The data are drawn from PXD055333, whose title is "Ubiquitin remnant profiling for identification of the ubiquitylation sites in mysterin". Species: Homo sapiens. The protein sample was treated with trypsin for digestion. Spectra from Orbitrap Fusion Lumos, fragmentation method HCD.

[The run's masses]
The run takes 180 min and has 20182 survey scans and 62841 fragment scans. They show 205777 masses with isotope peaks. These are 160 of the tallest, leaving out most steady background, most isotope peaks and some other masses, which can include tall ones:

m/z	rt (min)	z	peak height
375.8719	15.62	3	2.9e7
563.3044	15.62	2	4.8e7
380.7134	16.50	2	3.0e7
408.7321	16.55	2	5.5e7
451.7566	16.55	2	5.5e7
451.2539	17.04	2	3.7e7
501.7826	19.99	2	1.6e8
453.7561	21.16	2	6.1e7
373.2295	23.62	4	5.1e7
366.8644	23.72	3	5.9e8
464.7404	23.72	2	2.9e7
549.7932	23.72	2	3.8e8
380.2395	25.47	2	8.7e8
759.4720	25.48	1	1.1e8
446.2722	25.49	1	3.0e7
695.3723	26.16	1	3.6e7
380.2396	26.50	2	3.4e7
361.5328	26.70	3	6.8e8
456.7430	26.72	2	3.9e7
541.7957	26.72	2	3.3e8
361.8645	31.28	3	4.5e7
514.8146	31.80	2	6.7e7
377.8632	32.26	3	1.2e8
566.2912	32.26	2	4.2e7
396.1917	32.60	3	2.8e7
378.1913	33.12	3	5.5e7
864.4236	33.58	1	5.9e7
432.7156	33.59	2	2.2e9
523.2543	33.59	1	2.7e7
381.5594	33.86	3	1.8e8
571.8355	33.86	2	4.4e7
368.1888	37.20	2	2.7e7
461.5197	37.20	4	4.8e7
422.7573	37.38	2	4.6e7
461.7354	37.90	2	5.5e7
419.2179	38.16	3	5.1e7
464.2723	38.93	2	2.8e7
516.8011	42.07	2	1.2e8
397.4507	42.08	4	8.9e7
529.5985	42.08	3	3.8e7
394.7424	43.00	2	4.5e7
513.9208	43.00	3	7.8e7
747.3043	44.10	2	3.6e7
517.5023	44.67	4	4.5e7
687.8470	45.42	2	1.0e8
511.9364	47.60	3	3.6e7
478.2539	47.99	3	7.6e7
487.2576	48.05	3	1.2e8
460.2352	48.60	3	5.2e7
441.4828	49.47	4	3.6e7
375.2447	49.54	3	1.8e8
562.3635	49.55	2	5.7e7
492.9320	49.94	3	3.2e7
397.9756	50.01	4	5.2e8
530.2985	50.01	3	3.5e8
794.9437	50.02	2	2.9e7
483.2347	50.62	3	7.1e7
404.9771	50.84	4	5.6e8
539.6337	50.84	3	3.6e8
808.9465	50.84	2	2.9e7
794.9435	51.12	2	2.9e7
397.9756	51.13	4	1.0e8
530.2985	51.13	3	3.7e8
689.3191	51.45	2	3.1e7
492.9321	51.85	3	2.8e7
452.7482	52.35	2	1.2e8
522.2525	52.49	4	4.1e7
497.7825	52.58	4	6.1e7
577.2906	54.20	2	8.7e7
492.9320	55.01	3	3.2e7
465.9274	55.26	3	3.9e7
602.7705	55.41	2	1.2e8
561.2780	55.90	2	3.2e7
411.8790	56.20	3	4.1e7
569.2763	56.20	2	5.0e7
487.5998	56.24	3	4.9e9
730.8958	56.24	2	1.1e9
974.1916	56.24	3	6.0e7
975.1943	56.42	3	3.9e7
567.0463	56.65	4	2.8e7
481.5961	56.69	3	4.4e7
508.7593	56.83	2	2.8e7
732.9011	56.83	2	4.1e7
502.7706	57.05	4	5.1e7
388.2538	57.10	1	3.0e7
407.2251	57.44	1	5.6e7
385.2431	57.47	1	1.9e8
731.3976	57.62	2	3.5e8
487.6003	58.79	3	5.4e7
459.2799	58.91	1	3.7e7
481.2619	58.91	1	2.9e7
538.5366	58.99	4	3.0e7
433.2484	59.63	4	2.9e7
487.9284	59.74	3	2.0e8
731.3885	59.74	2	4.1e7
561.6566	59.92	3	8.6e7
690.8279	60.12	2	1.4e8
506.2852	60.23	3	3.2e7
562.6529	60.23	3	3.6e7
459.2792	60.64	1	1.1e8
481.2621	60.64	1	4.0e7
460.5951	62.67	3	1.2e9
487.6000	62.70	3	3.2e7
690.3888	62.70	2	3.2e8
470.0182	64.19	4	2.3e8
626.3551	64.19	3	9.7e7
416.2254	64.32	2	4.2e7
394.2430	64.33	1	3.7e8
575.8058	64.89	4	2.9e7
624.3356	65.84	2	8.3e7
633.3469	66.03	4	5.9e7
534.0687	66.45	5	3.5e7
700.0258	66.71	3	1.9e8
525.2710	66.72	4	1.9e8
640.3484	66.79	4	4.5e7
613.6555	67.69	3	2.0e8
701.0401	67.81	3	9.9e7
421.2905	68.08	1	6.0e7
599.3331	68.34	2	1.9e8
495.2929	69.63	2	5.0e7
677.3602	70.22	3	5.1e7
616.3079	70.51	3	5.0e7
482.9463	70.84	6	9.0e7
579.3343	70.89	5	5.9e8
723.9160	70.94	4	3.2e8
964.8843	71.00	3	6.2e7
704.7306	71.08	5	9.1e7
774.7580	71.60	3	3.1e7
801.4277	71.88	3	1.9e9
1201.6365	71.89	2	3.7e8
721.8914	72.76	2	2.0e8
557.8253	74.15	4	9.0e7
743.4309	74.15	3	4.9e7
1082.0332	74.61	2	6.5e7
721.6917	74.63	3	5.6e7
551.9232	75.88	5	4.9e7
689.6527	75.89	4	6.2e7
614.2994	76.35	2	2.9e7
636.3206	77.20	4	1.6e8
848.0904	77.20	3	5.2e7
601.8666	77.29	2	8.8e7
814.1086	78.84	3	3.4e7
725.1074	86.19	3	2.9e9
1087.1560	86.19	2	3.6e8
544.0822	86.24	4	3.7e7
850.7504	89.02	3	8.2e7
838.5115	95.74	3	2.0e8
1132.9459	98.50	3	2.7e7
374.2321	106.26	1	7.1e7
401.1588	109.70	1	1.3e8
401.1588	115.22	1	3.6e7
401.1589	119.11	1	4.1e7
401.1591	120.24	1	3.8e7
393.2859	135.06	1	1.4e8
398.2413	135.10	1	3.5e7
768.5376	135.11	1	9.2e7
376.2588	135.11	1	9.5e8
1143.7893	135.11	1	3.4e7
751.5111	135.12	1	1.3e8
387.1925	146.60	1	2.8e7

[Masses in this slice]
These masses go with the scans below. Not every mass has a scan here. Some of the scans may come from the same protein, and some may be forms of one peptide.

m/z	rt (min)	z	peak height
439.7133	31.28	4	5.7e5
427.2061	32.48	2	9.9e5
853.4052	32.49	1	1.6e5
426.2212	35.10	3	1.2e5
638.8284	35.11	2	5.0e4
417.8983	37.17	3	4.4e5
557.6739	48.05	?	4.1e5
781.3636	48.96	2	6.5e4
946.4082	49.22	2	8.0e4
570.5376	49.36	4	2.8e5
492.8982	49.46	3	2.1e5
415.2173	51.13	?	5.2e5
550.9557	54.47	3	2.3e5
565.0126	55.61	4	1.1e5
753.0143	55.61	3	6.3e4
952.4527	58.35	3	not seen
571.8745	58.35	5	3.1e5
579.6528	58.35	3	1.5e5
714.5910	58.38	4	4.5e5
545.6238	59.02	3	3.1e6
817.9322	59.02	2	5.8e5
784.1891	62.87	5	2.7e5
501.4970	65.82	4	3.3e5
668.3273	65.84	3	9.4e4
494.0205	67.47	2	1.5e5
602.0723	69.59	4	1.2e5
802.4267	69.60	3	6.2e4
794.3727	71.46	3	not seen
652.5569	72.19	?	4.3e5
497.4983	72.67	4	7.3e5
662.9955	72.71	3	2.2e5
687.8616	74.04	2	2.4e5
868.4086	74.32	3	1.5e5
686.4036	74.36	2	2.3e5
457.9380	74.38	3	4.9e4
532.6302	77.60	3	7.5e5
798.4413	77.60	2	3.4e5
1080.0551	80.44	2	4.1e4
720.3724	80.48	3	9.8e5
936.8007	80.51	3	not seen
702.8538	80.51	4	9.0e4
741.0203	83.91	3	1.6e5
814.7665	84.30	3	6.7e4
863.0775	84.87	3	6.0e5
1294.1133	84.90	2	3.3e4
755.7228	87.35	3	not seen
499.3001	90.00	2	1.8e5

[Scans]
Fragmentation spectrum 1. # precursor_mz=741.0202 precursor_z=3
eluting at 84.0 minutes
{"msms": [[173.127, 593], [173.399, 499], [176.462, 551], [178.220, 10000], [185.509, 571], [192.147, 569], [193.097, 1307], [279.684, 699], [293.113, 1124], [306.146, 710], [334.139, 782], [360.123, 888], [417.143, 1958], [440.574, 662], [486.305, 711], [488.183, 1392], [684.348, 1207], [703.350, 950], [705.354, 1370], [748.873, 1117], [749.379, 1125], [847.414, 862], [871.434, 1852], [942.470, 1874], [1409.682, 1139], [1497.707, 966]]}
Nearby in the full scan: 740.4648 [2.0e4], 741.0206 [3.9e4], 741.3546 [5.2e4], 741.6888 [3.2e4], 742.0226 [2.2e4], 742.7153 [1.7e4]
Peaks accounted for: 871.434 y6 | 942.470 y7 +A | 1409.682 y11 | 705.354 y11²⁺ | 748.873 y12²⁺ +S | 334.139 b3 +(ac)-AGY | 306.146 a3 | 749.379 y12²⁺ iso1
Best candidate: (ac)-AGYEYVSPEQLAGFDK(gg)YK
Match probability: 80%
Close rivals: (ac)-AGYEYVSPEQLAGFDKYK(gg) (10%)
From: Ethanolaminephosphotransferase 1 (SELENOI, Q9C0D9)

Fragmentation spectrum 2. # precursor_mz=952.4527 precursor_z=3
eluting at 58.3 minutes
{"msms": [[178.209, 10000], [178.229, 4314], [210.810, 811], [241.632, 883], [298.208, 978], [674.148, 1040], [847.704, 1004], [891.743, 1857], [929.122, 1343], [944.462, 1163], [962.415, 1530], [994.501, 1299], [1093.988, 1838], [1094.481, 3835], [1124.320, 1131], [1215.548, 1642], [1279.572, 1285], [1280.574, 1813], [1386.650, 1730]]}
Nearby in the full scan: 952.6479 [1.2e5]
Peaks accounted for: 962.415 y7 | 1386.650 y11 | 1093.988 y17²⁺ | 1279.572 y19²⁺ +EK(gg) | 1094.481 y17²⁺ iso1
Best candidate: AIIEK(gg)YQQEDHPDIVTC(cam)PEHYR
Match probability: 60%
Close rivals: anything else (40%)
From: Isoform IFT80-L of Intraflagellar transport protein 80 homolog (IFT80, Q9P2H3-3) (or a close relative), if the peptide is right

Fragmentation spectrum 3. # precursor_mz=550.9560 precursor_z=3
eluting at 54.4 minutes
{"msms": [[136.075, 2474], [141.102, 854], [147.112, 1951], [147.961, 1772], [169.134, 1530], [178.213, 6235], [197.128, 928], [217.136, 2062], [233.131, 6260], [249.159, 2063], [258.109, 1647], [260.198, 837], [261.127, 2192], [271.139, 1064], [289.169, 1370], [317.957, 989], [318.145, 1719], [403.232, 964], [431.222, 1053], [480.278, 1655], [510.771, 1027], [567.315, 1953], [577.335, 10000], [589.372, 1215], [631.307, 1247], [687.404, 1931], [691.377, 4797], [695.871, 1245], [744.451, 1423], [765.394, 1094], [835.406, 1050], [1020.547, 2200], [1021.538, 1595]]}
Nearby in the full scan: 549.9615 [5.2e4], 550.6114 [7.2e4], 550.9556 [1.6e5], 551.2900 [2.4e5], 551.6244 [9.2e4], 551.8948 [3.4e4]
Peaks accounted for: 147.112 y1 +K | 260.198 y2 +I | 480.278 y4 +GY | 577.335 y5 +P | 289.169 y5²⁺ | 691.377 y6 +N | 1020.547 y8 +SK(gg) | 510.771 y8²⁺ | 567.315 y9²⁺ +L | 695.871 y12²⁺ +GEA | 261.127 b2 +M(ox)L | 318.145 b3 +G | 631.307 b6 +EAL | 197.128 b2-CH4SO | 233.131 a2 | 258.109 GEA internal | 136.075 imm Y
Best candidate: M(ox)LGEALSK(gg)NPGYIK
Match probability: 99%
From: Prohibitin-2 (PHB2, Q99623)

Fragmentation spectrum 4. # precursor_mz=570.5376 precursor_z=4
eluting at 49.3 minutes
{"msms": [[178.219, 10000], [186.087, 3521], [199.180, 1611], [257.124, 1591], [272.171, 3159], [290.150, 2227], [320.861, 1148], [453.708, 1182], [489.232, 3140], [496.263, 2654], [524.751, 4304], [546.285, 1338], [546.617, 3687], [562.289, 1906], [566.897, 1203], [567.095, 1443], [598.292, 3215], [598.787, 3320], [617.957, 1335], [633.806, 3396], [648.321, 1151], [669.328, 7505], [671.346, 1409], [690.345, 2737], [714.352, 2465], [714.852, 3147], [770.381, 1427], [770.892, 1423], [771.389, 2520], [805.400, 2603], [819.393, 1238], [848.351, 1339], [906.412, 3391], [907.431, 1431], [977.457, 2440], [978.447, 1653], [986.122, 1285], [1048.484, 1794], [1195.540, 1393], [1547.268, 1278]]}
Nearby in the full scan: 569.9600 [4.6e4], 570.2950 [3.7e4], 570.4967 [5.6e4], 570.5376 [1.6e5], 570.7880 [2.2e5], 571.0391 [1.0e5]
Peaks accounted for: 272.171 y2 +PR | 496.263 y4 +SH | 690.345 y6 +GH | 819.393 y7 +E | 906.412 y8 +S | 453.708 y8²⁺ | 977.457 y9 +A | 489.232 y9²⁺ | 1048.484 y10 +A | 524.751 y10²⁺ | 1195.540 y11 +F | 598.292 y11²⁺ | 633.806 y12²⁺ +A | 669.328 y13²⁺ +A | 186.087 b2 +AN | 257.124 b3 +A | 671.346 b6 +TAK(gg) | 290.150 AAF internal
Best candidate: ANATAK(gg)ATVAAFAASEGHSHPR
Match probability: 99%
From: Protein lin-7 homolog C (LIN7C, Q9NUP9)

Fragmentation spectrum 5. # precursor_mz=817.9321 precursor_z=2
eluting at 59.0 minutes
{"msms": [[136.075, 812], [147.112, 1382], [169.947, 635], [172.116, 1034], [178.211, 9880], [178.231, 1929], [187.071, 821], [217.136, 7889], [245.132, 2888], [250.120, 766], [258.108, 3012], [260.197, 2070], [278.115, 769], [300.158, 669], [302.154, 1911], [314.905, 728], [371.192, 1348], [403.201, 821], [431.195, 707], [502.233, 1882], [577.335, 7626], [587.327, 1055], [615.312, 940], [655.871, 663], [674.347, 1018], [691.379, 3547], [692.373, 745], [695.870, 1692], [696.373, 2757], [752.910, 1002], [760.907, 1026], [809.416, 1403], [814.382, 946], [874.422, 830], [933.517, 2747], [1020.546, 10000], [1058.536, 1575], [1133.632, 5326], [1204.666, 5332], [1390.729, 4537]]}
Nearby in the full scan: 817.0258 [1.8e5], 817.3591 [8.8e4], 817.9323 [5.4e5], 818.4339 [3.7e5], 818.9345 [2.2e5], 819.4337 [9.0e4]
Compared with scan 3, this peptide measures about 16.00 Da lighter. The peaks in common include scan 3's y1, y2, y5, y6, y8 and y12²⁺. Shifted by that mass: scan 3's b2 to 245.132, b3 to 302.154, b6 to 615.312.
Peaks accounted for: 147.112 y1 +K | 260.197 y2 +I | 577.335 y5 +PGY | 691.379 y6 +N | 933.517 y7 +K(gg) | 1020.546 y8 +S | 1133.632 y9 +L | 1204.666 y10 +A | 1390.729 y12 +GE | 695.870 y12²⁺ | 245.132 b2 +ML | 302.154 b3 +G | 431.195 b4 +E | 502.233 b5 +A | 615.312 b6 +L | 1058.536 b9 +SK(gg)N | 674.347 y6-NH3 | 217.136 a2 | 403.201 a4 | 809.416 precursor-NH3²⁺ | 187.071 GE internal | 258.108 GEA internal | 300.158 LGE internal | 371.192 LGEA internal | 136.075 imm Y | 696.373 y12²⁺ iso1
Best candidate: MLGEALSK(gg)NPGYIK
Match probability: 99%
From: Prohibitin-2 (PHB2, Q99623)

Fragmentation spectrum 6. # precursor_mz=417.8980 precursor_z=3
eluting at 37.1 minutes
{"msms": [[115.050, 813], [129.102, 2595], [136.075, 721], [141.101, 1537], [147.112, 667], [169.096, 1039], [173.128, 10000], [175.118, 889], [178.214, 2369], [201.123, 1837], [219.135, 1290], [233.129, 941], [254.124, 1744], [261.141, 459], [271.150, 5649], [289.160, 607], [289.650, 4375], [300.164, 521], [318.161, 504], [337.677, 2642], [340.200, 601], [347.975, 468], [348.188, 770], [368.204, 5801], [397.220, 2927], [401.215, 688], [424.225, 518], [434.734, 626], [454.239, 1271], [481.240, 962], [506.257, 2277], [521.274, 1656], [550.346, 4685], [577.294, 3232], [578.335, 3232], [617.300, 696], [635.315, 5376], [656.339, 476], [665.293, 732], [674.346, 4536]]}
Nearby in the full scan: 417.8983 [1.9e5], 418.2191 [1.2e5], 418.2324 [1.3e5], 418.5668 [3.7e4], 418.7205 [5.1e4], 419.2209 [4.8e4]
Peaks accounted for: 147.112 y1 +K | 348.188 y3 +NS | 506.257 y5 +GT | 577.294 y6 +A | 674.346 y7 +P | 337.677 y7²⁺ | 271.150 b2 +NR | 368.204 b3 +P | 233.129 b4²⁺ +P | 578.335 b5 +L | 129.102 y1-H2O | 656.339 y7-H2O | 254.124 b2-NH3 | 550.346 a5
Best candidate: NRPPLPAGTNSK
Match probability: 99%
From: Lamina-associated polypeptide 2, isoforms beta/gamma (TMPO, P42167)

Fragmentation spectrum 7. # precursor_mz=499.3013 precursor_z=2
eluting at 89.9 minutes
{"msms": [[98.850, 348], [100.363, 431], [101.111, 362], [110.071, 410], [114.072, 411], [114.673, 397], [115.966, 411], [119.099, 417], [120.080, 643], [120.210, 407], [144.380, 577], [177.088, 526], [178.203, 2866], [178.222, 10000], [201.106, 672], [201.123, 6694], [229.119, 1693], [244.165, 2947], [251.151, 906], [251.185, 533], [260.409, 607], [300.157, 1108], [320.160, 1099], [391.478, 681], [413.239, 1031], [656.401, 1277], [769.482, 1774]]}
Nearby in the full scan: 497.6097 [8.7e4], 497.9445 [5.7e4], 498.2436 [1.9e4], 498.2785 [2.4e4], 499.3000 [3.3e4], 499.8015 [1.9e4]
Peaks accounted for: 244.165 y2 +PK | 656.401 y6 | 769.482 y7 +L | 229.119 b2 +DI | 413.239 b4 +LA | 201.123 a2 | 300.157 LAD internal
Best candidate: DILADLIPK
Match probability: 98%
From: Citrate synthase, mitochondrial (CS, O75390)

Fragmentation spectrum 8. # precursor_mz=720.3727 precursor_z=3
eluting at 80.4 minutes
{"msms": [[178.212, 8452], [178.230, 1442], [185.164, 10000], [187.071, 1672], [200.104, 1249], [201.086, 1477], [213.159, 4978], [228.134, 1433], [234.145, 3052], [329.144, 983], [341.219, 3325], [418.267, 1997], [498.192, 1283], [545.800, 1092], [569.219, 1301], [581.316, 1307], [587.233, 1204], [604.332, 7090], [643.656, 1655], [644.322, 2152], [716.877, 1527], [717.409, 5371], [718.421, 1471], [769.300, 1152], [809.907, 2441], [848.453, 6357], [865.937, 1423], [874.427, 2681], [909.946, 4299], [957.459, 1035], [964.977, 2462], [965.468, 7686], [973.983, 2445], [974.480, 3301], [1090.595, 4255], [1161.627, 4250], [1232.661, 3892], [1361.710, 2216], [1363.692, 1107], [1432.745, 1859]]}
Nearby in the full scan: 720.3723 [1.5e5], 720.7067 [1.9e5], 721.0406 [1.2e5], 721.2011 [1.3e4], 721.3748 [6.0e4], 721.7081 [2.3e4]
Peaks accounted for: 234.145 y2 +SK | 418.267 y4 +AL | 604.332 y6 +GE | 717.409 y7 +L | 848.453 y8 +M | 1090.595 y9 +K(gg) | 545.800 y9²⁺ | 1161.627 y10 +A | 581.316 y10²⁺ | 1232.661 y11 +A | 1361.710 y12 +E | 1432.745 y13 +A | 716.877 y13²⁺ | 809.907 y15²⁺ +GE | 874.427 y16²⁺ +E | 909.946 y17²⁺ +A | 973.983 y18²⁺ +Q | 213.159 b2 +IV | 341.219 b3 +Q | 964.977 y18-H2O²⁺ | 965.468 y18-NH3²⁺ | 185.164 a2 | 187.071 EG internal | 200.104 QA internal | 201.086 AE internal | 228.134 VQ internal | 329.144 QAE internal | 974.480 y18²⁺ iso1
Best candidate: IVQAEGEAEAAK(gg)MLGEALSK
Match probability: 99%
From: Prohibitin-2 (PHB2, Q99623)

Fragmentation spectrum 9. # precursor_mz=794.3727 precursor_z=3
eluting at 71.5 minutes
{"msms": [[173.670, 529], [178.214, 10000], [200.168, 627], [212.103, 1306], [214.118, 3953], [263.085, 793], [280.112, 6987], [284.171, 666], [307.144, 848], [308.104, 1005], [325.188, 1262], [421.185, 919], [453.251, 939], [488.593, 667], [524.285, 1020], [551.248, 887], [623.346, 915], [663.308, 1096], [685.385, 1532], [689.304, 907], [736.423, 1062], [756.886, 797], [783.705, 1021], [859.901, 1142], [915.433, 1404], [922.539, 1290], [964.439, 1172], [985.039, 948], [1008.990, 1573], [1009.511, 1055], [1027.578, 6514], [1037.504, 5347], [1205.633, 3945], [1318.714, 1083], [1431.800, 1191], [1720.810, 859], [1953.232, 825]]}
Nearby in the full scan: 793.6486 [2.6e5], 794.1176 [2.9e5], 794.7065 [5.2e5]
Peaks accounted for: 307.144 y2 +C(cam)K | 421.185 y3 +N | 663.308 y5 +EL | 964.439 y8 +DSV | 551.248 y9²⁺ +H | 689.304 y11²⁺ +FE | 1008.990 y16²⁺ | 1037.504 y17²⁺ +G | 308.104 b2 +C(cam)F | 859.901 b14²⁺ | 915.433 b15-H2O²⁺ | 280.112 a2
Best candidate: C(cam)FGGLQK(gg)VFEHDSVELNC(cam)K
Match probability: 90%
From: S-formylglutathione hydrolase (ESD, P10768)

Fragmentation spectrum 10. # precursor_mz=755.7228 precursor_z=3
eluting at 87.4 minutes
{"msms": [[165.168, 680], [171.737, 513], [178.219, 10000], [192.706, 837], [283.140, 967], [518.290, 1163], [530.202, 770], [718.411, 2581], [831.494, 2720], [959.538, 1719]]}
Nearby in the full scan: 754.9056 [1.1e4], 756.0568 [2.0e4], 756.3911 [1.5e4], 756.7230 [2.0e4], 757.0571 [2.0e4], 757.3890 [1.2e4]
Peaks accounted for: 518.290 y4 | 718.411 y6 +SL | 831.494 y7 +L | 959.538 y8 +Q
Best candidate: (pyro)-QYFQTAEK(gg)NVQLSLLTER
Match probability: 60%
Close rivals: anything else (40%)
From: Double-strand break repair protein MRE11 (MRE11, P49959), if the peptide is right

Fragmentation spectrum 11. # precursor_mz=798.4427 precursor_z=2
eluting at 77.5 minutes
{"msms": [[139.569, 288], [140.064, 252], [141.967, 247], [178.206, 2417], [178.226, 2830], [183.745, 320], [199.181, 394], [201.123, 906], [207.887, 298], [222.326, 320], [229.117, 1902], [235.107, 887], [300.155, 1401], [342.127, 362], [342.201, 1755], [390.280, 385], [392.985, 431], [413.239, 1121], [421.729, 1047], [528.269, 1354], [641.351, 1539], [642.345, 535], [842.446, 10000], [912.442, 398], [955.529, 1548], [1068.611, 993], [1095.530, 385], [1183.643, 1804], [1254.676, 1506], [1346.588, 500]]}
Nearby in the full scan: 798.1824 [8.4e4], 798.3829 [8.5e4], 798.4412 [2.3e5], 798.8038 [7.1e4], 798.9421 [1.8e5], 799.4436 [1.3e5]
Against scan 7, this peptide measures about 598.28 Da heavier. The peaks in common include scan 7's b2 and b4. Moved by the same mass: that scan's y2 to 842.446 (y6 here), y6 to 1254.676 (y10 here).
Peaks accounted for: 842.446 y6 | 421.729 y6²⁺ | 955.529 y7 +I | 1068.611 y8 +L | 1183.643 y9 +D | 1254.676 y10 +A | 229.117 b2 +DI | 342.201 b3 +L | 413.239 b4 +A | 528.269 b5 +D | 641.351 b6 +L | 201.123 a2 | 300.155 LAD internal
Best candidate: DILADLIPK(gg)EQAR
Match probability: 99%
From: Citrate synthase, mitochondrial (CS, O75390)

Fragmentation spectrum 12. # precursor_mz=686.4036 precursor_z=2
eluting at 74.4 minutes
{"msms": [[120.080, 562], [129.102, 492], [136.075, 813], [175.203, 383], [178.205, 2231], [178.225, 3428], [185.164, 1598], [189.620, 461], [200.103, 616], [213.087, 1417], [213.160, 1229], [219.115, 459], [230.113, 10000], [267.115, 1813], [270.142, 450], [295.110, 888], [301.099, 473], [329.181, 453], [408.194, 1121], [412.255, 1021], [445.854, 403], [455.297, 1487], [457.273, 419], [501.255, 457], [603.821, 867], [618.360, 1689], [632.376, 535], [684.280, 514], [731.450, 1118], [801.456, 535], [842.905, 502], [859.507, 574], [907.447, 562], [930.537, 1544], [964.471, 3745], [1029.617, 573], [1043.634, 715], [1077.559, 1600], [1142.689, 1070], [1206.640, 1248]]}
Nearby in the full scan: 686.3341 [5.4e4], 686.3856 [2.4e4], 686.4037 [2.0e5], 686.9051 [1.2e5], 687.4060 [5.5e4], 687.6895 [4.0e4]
Peaks accounted for: 230.113 y2 +PN | 329.181 y3 +V | 213.160 b2 +LV | 412.255 b4 +AQ | 930.537 b7 +LYK(gg) | 1142.689 b9 +IV | 213.087 y2-NH3 | 185.164 a2 | 455.297 K(gg)IV internal | 618.360 YK(gg)IV internal | 632.376 LYK(gg)I internal | 136.075 imm Y
Best candidate: LVAQLYK(gg)IVPN
Match probability: 99%
From: Citrate synthase, mitochondrial (CS, O75390)

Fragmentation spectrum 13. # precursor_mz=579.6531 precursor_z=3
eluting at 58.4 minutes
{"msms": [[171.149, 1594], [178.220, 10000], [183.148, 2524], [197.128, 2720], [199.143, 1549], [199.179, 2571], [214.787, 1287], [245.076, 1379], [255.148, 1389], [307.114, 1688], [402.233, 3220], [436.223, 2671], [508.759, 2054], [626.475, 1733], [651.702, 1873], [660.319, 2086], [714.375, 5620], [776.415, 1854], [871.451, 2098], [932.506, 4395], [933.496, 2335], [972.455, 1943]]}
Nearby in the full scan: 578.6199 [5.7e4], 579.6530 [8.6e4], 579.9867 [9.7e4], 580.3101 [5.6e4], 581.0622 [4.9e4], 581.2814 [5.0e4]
Peaks accounted for: 402.233 y4 | 660.319 y6 +EE | 714.375 y12²⁺ | 197.128 b2 +VP | 972.455 y9-NH3
Best candidate: VPIPVK(gg)ESIEEPSAK
Match probability: 90%
From: U5 small nuclear ribonucleoprotein 200 kDa helicase (SNRNP200, O75643)

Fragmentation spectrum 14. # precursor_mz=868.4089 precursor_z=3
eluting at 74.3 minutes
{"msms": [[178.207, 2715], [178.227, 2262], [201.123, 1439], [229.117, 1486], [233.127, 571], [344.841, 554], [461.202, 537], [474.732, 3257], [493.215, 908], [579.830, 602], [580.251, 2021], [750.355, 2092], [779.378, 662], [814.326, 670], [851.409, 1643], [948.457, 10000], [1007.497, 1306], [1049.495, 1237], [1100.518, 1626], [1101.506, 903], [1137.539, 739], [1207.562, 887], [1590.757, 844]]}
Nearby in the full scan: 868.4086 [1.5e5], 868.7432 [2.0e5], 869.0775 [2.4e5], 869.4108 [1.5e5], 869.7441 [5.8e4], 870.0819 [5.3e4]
Peaks accounted for: 493.215 y4 | 580.251 y5 +S | 750.355 y7 +GI | 851.409 y8 +T | 948.457 y9 +P | 474.732 y9²⁺ | 1049.495 y10 +T | 1207.562 y12 +AS | 229.117 b2 +DI | 1007.497 b7 | 201.123 a2 | 461.202 PYEA internal
Best candidate: DILK(gg)EM(ox)FPYEASTPTGISASC(cam)R
Match probability: 90%
From: Lamina-associated polypeptide 2, isoforms beta/gamma (TMPO, P42167)

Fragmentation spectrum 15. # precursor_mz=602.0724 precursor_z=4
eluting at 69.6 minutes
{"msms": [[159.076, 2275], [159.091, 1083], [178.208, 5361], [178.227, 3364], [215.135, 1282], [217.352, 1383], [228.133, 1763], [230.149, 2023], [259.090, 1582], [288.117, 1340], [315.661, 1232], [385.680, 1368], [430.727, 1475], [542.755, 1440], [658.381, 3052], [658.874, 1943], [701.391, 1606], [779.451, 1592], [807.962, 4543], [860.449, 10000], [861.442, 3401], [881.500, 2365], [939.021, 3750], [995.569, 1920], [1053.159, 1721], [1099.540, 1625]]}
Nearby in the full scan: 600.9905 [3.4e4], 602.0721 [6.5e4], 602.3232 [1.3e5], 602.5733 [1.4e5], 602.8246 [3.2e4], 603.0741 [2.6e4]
Peaks accounted for: 860.449 y8 | 430.727 y8²⁺ | 658.381 y12²⁺ | 779.451 y13²⁺ +K(gg) | 807.962 y14²⁺ +G | 881.500 y15²⁺ +F | 159.076 b2 +TG | 288.117 b3 +E | 228.133 IN internal | 230.149 TK internal | 259.090 EE internal
Best candidate: TGEEINFGK(gg)LITKPSEGTTLR
Match probability: 85%
Close rivals: anything else (15%)
From: Double-strand break repair protein MRE11 (MRE11, P49959)

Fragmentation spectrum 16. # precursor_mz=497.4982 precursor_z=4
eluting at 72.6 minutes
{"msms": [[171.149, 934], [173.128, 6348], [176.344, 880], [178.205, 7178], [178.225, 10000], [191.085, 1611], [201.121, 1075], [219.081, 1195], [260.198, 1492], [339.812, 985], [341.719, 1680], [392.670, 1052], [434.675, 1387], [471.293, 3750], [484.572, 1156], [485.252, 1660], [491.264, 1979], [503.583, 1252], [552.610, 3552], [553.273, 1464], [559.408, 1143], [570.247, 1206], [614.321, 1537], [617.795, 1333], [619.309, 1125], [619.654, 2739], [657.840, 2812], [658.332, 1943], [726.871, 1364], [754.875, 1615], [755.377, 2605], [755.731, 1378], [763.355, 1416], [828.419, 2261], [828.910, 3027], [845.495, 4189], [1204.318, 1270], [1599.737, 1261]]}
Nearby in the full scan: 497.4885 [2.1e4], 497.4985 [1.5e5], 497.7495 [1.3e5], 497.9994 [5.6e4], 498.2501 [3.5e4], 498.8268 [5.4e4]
Peaks accounted for: 260.198 y2 +LK | 491.264 y4 +C(cam)A | 845.495 y8 | 614.321 y12²⁺ | 657.840 y13²⁺ +S | 484.572 y14³⁺ +H | 754.875 y15²⁺ +G | 503.583 y15³⁺ | 828.419 y16²⁺ +F | 552.610 y16³⁺ | 619.309 y18³⁺ +SI | 219.081 b2 +MS | 191.085 a2 | 755.377 y15²⁺ iso1
Best candidate: MSIFGHSMGGHGALIC(cam)ALK
Match probability: 99%
From: S-formylglutathione hydrolase (ESD, P10768)

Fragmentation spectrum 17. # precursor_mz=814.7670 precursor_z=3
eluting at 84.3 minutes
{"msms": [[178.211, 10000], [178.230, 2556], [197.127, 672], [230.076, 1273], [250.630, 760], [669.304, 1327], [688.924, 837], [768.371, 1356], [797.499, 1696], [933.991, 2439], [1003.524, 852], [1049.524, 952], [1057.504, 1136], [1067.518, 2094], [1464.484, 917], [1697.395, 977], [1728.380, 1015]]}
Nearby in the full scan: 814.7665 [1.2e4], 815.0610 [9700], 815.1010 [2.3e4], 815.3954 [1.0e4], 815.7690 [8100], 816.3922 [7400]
Peaks accounted for: 669.304 y5 | 768.371 y6 +V | 1067.518 y9 +GEL | 1049.524 y9-H2O
Best candidate: KLTWLYQLSK(gg)GELVTNC(cam)FK
Match probability: 35%
Close rivals: K(gg)LTWLYQLSKGELVTNC(cam)FK (25%); anything else (40%)
From: Cullin-1 (CUL1, Q13616), if the peptide is right

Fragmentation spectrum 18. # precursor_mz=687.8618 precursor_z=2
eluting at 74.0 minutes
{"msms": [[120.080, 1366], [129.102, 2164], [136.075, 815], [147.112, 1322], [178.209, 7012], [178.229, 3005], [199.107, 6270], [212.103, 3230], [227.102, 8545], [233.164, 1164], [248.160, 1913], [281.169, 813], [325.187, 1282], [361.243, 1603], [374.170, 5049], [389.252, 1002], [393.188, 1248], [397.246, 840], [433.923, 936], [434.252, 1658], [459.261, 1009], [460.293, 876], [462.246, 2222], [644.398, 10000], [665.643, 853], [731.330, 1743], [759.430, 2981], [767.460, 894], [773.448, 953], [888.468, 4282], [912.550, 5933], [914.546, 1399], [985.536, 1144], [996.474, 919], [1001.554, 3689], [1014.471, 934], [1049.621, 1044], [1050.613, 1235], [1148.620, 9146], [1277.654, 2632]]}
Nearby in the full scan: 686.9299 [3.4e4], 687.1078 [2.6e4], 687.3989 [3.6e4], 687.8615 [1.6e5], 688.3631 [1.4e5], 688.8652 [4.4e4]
Peaks accounted for: 147.112 y1 +K | 248.160 y2 +T | 361.243 y3 +L | 644.398 y6 +PSV | 759.430 y7 +D | 888.468 y8 +E | 1001.554 y9 +L | 1148.620 y10 +F | 1277.654 y11 +E | 227.102 b2 +PE | 374.170 b3 +F | 731.330 b6 +LED | 1014.471 b9 +PSV | 129.102 y1-H2O | 996.474 b9-H2O | 199.107 a2 | 397.246 PSVL internal | 120.080 imm F
Best candidate: PEFLEDPSVLTK
Match probability: 99%
From: Lamina-associated polypeptide 2, isoforms beta/gamma (TMPO, P42167)

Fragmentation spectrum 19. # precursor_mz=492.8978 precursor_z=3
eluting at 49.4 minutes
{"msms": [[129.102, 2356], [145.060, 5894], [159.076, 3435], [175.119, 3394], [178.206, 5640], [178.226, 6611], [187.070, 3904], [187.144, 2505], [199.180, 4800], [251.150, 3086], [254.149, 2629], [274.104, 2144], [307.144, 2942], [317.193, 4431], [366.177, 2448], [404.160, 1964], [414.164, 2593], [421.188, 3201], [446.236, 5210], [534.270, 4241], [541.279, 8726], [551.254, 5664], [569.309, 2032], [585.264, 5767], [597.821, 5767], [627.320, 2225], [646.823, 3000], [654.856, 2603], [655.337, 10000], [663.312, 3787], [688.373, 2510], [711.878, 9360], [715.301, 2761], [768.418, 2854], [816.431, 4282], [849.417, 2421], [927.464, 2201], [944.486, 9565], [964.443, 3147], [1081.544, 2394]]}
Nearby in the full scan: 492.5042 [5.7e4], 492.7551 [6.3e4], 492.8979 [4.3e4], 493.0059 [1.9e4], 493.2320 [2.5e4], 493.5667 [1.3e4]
Compared with scan 9, this peptide measures about 904.42 Da lighter. The peaks in common include scan 9's y2, y3, y5, y8 and y9²⁺.
Peaks accounted for: 307.144 y2 +C(cam)K | 421.188 y3 +N | 534.270 y4 +L | 663.312 y5 +E | 849.417 y7 +SV | 964.443 y8 +D | 551.254 y9²⁺ +H | 715.301 b6 | 129.102 y1-H2O | 404.160 y3-NH3
Best candidate: VFEHDSVELNC(cam)K
Match probability: 99%
From: S-formylglutathione hydrolase (ESD, P10768)

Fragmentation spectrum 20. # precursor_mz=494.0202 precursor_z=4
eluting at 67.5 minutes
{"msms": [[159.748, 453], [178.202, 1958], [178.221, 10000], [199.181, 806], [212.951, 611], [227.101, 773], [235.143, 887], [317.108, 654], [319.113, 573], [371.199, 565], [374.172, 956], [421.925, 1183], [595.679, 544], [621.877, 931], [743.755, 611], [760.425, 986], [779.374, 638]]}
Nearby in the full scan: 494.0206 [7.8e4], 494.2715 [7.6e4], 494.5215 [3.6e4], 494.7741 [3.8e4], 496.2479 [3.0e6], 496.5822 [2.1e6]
Peaks accounted for: 621.877 y10²⁺ | 227.101 b2 +PE | 374.172 b3 +F
Best candidate: PEFLEDPSVLTKDK(gg)LK
Match probability: 30%
Close rivals: PEFLEDPSVLTK(gg)DKLK (25%); anything else (45%)
From: Lamina-associated polypeptide 2, isoforms beta/gamma (TMPO, P42167), if the peptide is right

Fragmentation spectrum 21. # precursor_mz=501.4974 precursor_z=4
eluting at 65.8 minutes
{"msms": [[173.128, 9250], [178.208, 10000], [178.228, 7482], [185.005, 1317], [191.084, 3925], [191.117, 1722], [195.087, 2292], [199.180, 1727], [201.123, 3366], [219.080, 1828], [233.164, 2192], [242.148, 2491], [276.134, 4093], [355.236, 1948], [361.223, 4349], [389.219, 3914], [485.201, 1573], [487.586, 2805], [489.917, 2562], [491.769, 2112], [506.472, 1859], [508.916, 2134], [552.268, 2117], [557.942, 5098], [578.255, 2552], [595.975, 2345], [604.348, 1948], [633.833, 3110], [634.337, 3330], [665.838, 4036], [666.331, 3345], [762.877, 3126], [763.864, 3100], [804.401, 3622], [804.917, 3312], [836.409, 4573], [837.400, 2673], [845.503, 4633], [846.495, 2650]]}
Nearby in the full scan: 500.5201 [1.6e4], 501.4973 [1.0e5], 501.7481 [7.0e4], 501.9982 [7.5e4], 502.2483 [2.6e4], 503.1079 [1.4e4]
Against scan 16, this peptide measures about 16.00 Da heavier. Recurring here: scan 16's b2 and y8. Shifted by that mass, divided by the ion's charge: scan 16's y13²⁺ to 665.838, y15²⁺ to 762.877, y15³⁺ to 508.916, y16²⁺ to 836.409, y16³⁺ to 557.942.
Peaks accounted for: 604.348 y5 | 845.503 y8 +GAL | 491.769 y9²⁺ +H | 665.838 y13²⁺ | 489.917 y14³⁺ +H | 762.877 y15²⁺ +G | 508.916 y15³⁺ | 836.409 y16²⁺ +F | 557.942 y16³⁺ | 219.080 b2 +MS | 633.833 y13-CH4SO²⁺ | 191.084 a2 | 242.148 GAL internal | 355.236 GALI internal | 634.337 y13-CH4SO²⁺ iso1
Best candidate: MSIFGHSM(ox)GGHGALIC(cam)ALK
Match probability: 90%
From: S-formylglutathione hydrolase (ESD, P10768)

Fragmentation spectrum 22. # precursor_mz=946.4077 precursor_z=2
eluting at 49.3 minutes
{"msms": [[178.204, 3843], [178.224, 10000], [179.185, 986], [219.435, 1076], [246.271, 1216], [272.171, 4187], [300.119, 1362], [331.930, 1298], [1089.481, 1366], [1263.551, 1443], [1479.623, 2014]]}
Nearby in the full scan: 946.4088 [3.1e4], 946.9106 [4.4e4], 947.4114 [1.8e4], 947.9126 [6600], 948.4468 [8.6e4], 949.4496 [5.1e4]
Peaks accounted for: 272.171 y2 +PR | 1089.481 y9 | 1263.551 y11 +SS | 1479.623 y13 +SE | 300.119 b3 +(ac)-AAD
Best candidate: (ac)-AADISESSGADC(cam)K(gg)GDPR
Match probability: 90%
From: Density-regulated protein (DENR, O43583)

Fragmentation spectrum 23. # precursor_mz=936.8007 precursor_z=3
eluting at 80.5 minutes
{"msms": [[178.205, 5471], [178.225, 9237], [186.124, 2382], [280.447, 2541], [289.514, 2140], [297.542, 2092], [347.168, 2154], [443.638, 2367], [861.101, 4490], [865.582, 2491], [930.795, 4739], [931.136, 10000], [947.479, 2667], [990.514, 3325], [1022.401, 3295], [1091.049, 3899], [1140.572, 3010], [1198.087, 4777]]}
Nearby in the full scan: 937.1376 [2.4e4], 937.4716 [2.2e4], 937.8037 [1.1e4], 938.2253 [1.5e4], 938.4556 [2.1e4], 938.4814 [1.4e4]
Peaks accounted for: 947.479 y8 | 1091.049 y17²⁺ | 1140.572 y18²⁺ +V | 1198.087 y19²⁺ +D | 930.795 precursor-H2O³⁺ | 931.136 precursor-NH3³⁺ | 186.124 GK internal
Best candidate: EVGKDVSDEK(gg)LRDYIWNTLNSGR
Match probability: 60%
Close rivals: anything else (40%)
From: Citrate synthase, mitochondrial (CS, O75390), if the peptide is right

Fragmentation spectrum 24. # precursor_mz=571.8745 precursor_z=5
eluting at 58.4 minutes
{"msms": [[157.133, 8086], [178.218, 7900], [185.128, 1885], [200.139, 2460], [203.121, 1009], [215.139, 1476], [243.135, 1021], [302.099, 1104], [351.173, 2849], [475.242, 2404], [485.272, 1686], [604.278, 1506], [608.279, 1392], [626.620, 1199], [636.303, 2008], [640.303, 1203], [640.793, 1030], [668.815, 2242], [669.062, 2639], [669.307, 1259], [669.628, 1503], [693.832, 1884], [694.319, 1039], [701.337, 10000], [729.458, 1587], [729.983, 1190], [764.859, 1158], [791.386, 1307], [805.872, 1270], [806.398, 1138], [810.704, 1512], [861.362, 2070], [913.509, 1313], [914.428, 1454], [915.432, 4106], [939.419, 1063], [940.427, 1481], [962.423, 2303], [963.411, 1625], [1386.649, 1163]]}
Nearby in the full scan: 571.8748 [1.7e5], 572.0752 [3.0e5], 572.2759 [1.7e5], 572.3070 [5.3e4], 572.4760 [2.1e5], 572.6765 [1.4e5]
Peaks accounted for: 475.242 y3 +HYR | 604.278 y4 +E | 701.337 y5 +P | 351.173 y5²⁺ | 861.362 y6 +C(cam) | 962.423 y7 +T | 1386.649 y11 | 693.832 y11²⁺ | 185.128 b2 +AI | 636.303 y10-H2O²⁺ | 939.419 y15-H2O²⁺ | 157.133 a2 | 215.139 IE-CO internal | 243.135 IE internal | 485.272 IEK(gg) internal
Best candidate: AIIEK(gg)YQQEDHPDIVTC(cam)PEHYR
Match probability: 90%
From: Isoform IFT80-L of Intraflagellar transport protein 80 homolog (IFT80, Q9P2H3-3) (or a close relative)

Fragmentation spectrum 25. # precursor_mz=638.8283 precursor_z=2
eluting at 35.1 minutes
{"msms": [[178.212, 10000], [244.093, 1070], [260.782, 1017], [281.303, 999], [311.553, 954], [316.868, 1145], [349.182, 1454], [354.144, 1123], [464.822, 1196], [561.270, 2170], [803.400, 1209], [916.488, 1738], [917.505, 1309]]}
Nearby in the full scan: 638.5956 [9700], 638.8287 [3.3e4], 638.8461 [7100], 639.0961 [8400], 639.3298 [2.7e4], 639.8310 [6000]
Peaks accounted for: 349.182 y3 +SSR | 561.270 y5 +PD | 803.400 y6 +K(gg) | 916.488 y7 +L | 244.093 b3-H2O
Best candidate: SSSVLK(gg)PDSSR
Match probability: 90%
From: Adhesion G protein-coupled receptor L1 (ADGRL1, O94910)

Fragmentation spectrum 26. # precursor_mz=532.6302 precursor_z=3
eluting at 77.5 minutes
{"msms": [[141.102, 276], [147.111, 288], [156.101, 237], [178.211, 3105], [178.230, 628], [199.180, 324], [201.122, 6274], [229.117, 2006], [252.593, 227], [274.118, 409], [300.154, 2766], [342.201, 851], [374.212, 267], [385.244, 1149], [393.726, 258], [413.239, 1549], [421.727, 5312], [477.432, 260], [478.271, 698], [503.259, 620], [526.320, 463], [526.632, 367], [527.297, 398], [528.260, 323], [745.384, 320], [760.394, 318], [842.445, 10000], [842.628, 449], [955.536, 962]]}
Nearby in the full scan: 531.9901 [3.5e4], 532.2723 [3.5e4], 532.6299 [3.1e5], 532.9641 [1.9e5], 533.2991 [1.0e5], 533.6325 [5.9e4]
Same neutral mass as scan 11, in a different charge state and at about the same time. The peaks in common include scan 11's b2, b3, b4, b5, y6, y6²⁺ and y7.
Peaks accounted for: 374.212 y3 +QAR | 503.259 y4 +E | 745.384 y5 +K(gg) | 842.445 y6 +P | 421.727 y6²⁺ | 955.536 y7 +I | 478.271 y7²⁺ | 229.117 b2 +DI | 342.201 b3 +L | 413.239 b4 +A | 528.260 b5 +D | 201.122 a2 | 385.244 a4 | 526.632 precursor-H2O³⁺ | 300.154 LAD internal
Best candidate: DILADLIPK(gg)EQAR
Match probability: 99%
From: Citrate synthase, mitochondrial (CS, O75390)

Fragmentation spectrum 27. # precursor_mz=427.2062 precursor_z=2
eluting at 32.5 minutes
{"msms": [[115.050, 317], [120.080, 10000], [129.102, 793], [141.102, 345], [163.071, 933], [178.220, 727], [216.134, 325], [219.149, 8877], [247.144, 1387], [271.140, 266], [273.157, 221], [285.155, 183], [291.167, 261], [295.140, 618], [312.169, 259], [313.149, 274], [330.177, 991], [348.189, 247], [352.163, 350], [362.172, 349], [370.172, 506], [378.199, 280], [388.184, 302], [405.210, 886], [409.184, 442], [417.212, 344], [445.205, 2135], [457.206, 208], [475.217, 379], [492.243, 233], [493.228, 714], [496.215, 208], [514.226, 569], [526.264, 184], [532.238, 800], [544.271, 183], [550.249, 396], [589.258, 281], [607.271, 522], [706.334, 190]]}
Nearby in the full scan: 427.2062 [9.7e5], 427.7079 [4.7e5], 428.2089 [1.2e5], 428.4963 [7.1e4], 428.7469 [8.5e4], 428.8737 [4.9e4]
Peaks accounted for: 163.071 y2 +SG | 405.210 y3 +K(gg) | 492.243 y4 +S | 607.271 y5 +D | 706.334 y6 +V | 247.144 b2 +FV | 362.172 b3 +D | 388.184 y3-NH3 | 475.217 y4-NH3 | 589.258 y5-H2O | 219.149 a2 | 312.169 SK(gg)-H2O internal | 330.177 SK(gg) internal | 417.212 SK(gg)S internal | 445.205 DSK(gg) internal | 532.238 DSK(gg)S internal | 544.271 VDSK(gg) internal | 120.080 imm F
Best candidate: FVDSK(gg)SG
Match probability: 99%
From: Citrate synthase, mitochondrial (CS, O75390)

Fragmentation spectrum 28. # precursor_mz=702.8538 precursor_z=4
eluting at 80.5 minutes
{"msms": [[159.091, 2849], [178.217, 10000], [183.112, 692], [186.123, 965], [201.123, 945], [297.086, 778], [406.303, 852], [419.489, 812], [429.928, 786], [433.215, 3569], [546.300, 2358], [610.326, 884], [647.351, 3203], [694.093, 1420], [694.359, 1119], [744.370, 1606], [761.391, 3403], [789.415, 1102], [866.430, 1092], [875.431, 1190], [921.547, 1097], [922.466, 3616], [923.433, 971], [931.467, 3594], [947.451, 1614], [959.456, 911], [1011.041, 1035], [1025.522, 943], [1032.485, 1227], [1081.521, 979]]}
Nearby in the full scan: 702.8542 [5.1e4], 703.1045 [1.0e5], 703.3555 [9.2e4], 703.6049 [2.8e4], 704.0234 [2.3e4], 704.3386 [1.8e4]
Peaks accounted for: 433.215 y4 | 546.300 y5 +L | 647.351 y6 +T | 761.391 y7 +N | 947.451 y8 +W | 931.467 b15²⁺ | 1081.521 b17²⁺ +WN | 744.370 y7-NH3 | 610.326 b6-H2O | 922.466 b15-H2O²⁺ | 201.123 a2 | 186.123 GK internal | 159.091 imm W
Best candidate: EVGKDVSDEK(gg)LRDYIWNTLNSGR
Match probability: 35%
Close rivals: EVGK(gg)DVSDEKLRDYIWNTLNSGR (20%); anything else (45%)
From: Citrate synthase, mitochondrial (CS, O75390), if the peptide is right

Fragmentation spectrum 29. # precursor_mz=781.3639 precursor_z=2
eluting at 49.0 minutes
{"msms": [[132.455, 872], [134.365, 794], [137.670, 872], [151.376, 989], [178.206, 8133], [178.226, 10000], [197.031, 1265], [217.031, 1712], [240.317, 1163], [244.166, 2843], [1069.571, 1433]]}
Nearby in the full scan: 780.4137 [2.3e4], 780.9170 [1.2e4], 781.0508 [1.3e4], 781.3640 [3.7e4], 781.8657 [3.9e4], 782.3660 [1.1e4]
Peaks accounted for: 244.166 y2 +PK | 1069.571 y8
Best candidate: M(ox)EESFSSK(gg)YVPK
Match probability: 60%
Close rivals: anything else (40%)
From: Lamina-associated polypeptide 2, isoforms beta/gamma (TMPO, P42167), if the peptide is right

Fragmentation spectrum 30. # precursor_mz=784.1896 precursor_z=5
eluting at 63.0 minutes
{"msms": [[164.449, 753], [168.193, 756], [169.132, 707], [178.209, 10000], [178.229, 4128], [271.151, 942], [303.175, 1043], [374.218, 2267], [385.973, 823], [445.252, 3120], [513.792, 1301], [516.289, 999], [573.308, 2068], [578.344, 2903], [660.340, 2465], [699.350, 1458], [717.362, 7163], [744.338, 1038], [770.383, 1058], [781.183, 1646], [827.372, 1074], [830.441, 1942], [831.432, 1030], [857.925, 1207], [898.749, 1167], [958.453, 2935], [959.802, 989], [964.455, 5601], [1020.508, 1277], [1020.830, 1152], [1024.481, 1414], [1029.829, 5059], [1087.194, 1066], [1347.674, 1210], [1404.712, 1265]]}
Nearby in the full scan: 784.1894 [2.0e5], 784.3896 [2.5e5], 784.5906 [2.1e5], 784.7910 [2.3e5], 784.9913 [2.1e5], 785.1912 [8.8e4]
Peaks accounted for: 303.175 y3 +AGR | 374.218 y4 +A | 445.252 y5 +A | 516.289 y6 +A | 573.308 y7 +G | 660.340 y8 +S | 717.362 y9 +G | 830.441 y10 +L | 513.792 y12²⁺ +PV | 271.151 b2 +NR | 578.344 b5 +PPL | 1404.712 b13 | 964.455 b26³⁺ | 1029.829 b28³⁺ +PV | 699.350 y9-H2O
Best candidate: NRPPLPAGTNSK(gg)GPPDFSSDEEREPTPVLGSGAAAAGR
Match probability: 90%
From: Lamina-associated polypeptide 2, isoforms beta/gamma (TMPO, P42167)

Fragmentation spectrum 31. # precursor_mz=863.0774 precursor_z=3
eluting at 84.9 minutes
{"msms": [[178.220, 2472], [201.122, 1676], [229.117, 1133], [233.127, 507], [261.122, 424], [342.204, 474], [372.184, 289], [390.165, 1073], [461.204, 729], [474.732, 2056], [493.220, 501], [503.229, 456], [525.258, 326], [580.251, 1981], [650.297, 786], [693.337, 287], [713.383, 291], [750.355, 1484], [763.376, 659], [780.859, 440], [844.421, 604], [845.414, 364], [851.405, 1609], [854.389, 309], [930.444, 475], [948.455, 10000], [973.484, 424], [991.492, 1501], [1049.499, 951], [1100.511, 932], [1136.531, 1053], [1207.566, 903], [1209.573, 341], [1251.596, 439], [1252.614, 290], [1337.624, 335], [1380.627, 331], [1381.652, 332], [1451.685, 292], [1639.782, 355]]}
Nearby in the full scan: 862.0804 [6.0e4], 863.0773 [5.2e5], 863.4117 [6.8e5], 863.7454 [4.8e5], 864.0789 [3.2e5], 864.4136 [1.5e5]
Relative to scan 14, this peptide measures about 15.99 Da lighter. The peaks in common include that scan's y4, y5, y7, y8, y9, y9²⁺, y10 and y12. Moved by the same mass: scan 14's b7 to 991.492.
Peaks accounted for: 493.220 y4 | 580.251 y5 +S | 693.337 y6 +I | 750.355 y7 +G | 851.405 y8 +T | 948.455 y9 +P | 474.732 y9²⁺ | 1049.499 y10 +T | 525.258 y10²⁺ | 1136.531 y11 +S | 1207.566 y12 +A | 229.117 b2 +DI | 342.204 b3 +L | 713.383 b5 +K(gg)E | 844.421 b6 +M | 991.492 b7 +F | 1251.596 b9 +PY | 1380.627 b10 +E | 1451.685 b11 +A | 1639.782 b13 +ST | 930.444 y9-H2O | 973.484 b7-H2O | 201.122 a2 | 233.127 PY-CO internal | 261.122 PY internal | 372.184 K(gg)E internal | 390.165 PYE internal | 461.204 PYEA internal | 503.229 K(gg)EM internal | 650.297 K(gg)EMF internal
Best candidate: DILK(gg)EMFPYEASTPTGISASC(cam)R
Match probability: 99%
From: Lamina-associated polypeptide 2, isoforms beta/gamma (TMPO, P42167)

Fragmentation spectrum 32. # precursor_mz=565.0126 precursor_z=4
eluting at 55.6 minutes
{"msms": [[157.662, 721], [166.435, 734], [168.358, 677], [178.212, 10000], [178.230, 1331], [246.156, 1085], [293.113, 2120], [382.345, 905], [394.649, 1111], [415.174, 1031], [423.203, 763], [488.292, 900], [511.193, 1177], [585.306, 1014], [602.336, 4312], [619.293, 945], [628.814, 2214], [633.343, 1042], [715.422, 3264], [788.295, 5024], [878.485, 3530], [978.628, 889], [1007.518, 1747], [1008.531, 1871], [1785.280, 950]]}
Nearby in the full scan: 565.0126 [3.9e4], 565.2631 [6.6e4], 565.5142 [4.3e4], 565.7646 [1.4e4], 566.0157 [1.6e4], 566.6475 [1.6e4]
Peaks accounted for: 246.156 y2 +AR | 488.292 y3 +K(gg) | 602.336 y4 +N | 715.422 y5 +L | 878.485 y6 +Y | 1007.518 y7 +E | 415.174 b3 +NYH | 788.295 b7 | 394.649 b7²⁺ | 585.306 y4-NH3 | 293.113 YE internal
Best candidate: NYHSGNDVEAYEYLNK(gg)AR
Match probability: 90%
From: NEDD8 ultimate buster 1 (NUB1, Q9Y5A7)

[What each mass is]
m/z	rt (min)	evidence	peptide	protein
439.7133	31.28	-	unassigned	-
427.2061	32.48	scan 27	FVDSK(gg)SG	CS
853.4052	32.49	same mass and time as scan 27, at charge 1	FVDSK(gg)SG	CS
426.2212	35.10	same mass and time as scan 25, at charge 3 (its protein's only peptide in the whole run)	SSSVLK(gg)PDSSR	ADGRL1 (rests on one peptide)
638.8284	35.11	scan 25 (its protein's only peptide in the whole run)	SSSVLK(gg)PDSSR	ADGRL1 (rests on one peptide)
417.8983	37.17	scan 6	NRPPLPAGTNSK	TMPO
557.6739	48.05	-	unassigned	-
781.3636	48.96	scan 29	M(ox)EESFSSK(gg)YVPK (uncertain)	TMPO, if the peptide is right
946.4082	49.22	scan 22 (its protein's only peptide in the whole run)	(ac)-AADISESSGADC(cam)K(gg)GDPR	DENR (rests on one peptide)
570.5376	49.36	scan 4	ANATAK(gg)ATVAAFAASEGHSHPR	LIN7C
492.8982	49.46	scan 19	VFEHDSVELNC(cam)K	ESD
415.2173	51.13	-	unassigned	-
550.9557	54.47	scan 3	M(ox)LGEALSK(gg)NPGYIK	PHB2
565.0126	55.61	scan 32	NYHSGNDVEAYEYLNK(gg)AR	NUB1
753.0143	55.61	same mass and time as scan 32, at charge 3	NYHSGNDVEAYEYLNK(gg)AR	NUB1
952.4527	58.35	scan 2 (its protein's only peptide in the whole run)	AIIEK(gg)YQQEDHPDIVTC(cam)PEHYR (uncertain)	IFT80 (or a close relative), if the peptide is right (rests on one peptide)
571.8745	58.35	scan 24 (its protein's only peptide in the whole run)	AIIEK(gg)YQQEDHPDIVTC(cam)PEHYR	IFT80 (or a close relative) (rests on one peptide)
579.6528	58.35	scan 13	VPIPVK(gg)ESIEEPSAK	SNRNP200
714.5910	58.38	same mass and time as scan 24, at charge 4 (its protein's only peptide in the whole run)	AIIEK(gg)YQQEDHPDIVTC(cam)PEHYR	IFT80 (or a close relative) (rests on one peptide)
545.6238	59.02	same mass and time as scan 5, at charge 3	MLGEALSK(gg)NPGYIK	PHB2
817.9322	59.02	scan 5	MLGEALSK(gg)NPGYIK	PHB2
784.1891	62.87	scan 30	NRPPLPAGTNSK(gg)GPPDFSSDEEREPTPVLGSGAAAAGR	TMPO
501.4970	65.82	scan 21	MSIFGHSM(ox)GGHGALIC(cam)ALK	ESD
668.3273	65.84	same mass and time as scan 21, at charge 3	MSIFGHSM(ox)GGHGALIC(cam)ALK	ESD
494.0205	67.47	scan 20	PEFLEDPSVLTKDK(gg)LK (only a guess)	TMPO, if the peptide is right
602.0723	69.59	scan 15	TGEEINFGK(gg)LITKPSEGTTLR	MRE11
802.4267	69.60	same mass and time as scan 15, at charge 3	TGEEINFGK(gg)LITKPSEGTTLR	MRE11
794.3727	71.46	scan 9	C(cam)FGGLQK(gg)VFEHDSVELNC(cam)K	ESD
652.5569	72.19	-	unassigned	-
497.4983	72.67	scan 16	MSIFGHSMGGHGALIC(cam)ALK	ESD
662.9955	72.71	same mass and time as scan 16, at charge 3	MSIFGHSMGGHGALIC(cam)ALK	ESD
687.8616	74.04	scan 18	PEFLEDPSVLTK	TMPO
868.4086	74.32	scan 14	DILK(gg)EM(ox)FPYEASTPTGISASC(cam)R	TMPO
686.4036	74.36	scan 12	LVAQLYK(gg)IVPN	CS
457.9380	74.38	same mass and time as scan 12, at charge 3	LVAQLYK(gg)IVPN	CS
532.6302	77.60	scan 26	DILADLIPK(gg)EQAR	CS
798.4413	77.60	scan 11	DILADLIPK(gg)EQAR	CS
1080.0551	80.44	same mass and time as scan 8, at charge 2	IVQAEGEAEAAK(gg)MLGEALSK	PHB2
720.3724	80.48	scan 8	IVQAEGEAEAAK(gg)MLGEALSK	PHB2
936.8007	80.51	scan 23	EVGKDVSDEK(gg)LRDYIWNTLNSGR (uncertain)	CS, if the peptide is right
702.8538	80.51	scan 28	EVGKDVSDEK(gg)LRDYIWNTLNSGR (only a guess)	CS, if the peptide is right
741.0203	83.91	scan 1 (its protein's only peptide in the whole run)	(ac)-AGYEYVSPEQLAGFDK(gg)YK (site uncertain)	SELENOI (rests on one peptide)
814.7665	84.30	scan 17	KLTWLYQLSK(gg)GELVTNC(cam)FK (only a guess)	CUL1, if the peptide is right
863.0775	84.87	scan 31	DILK(gg)EMFPYEASTPTGISASC(cam)R	TMPO
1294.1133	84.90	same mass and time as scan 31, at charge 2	DILK(gg)EMFPYEASTPTGISASC(cam)R	TMPO
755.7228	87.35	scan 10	(pyro)-QYFQTAEK(gg)NVQLSLLTER (uncertain)	MRE11, if the peptide is right
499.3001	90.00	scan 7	DILADLIPK	CS

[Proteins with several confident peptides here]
- Scans 3, 5 and 8: 2 peptides of Prohibitin-2 (PHB2, Q99623). These scans cover residues 225-250 of its 299 residues.
- Scans 6, 14, 18, 30 and 31: 4 peptides of Lamina-associated polypeptide 2, isoforms beta/gamma (TMPO, P42167). These scans cover residues 2-13, 49-86 and 343-364 of its 454 residues. Scans 20 and 29 may belong here too.
- Scans 7, 11, 12, 26 and 27: 4 peptides of Citrate synthase, mitochondrial (CS, O75390). These scans cover residues 35-47, 376-386 and 460-466 of its 466 residues. Scans 23 and 28 may belong here too.
- Scans 9, 16, 19 and 21: 3 peptides of S-formylglutathione hydrolase (ESD, P10768). These scans cover residues 11-29 and 143-161 of its 282 residues.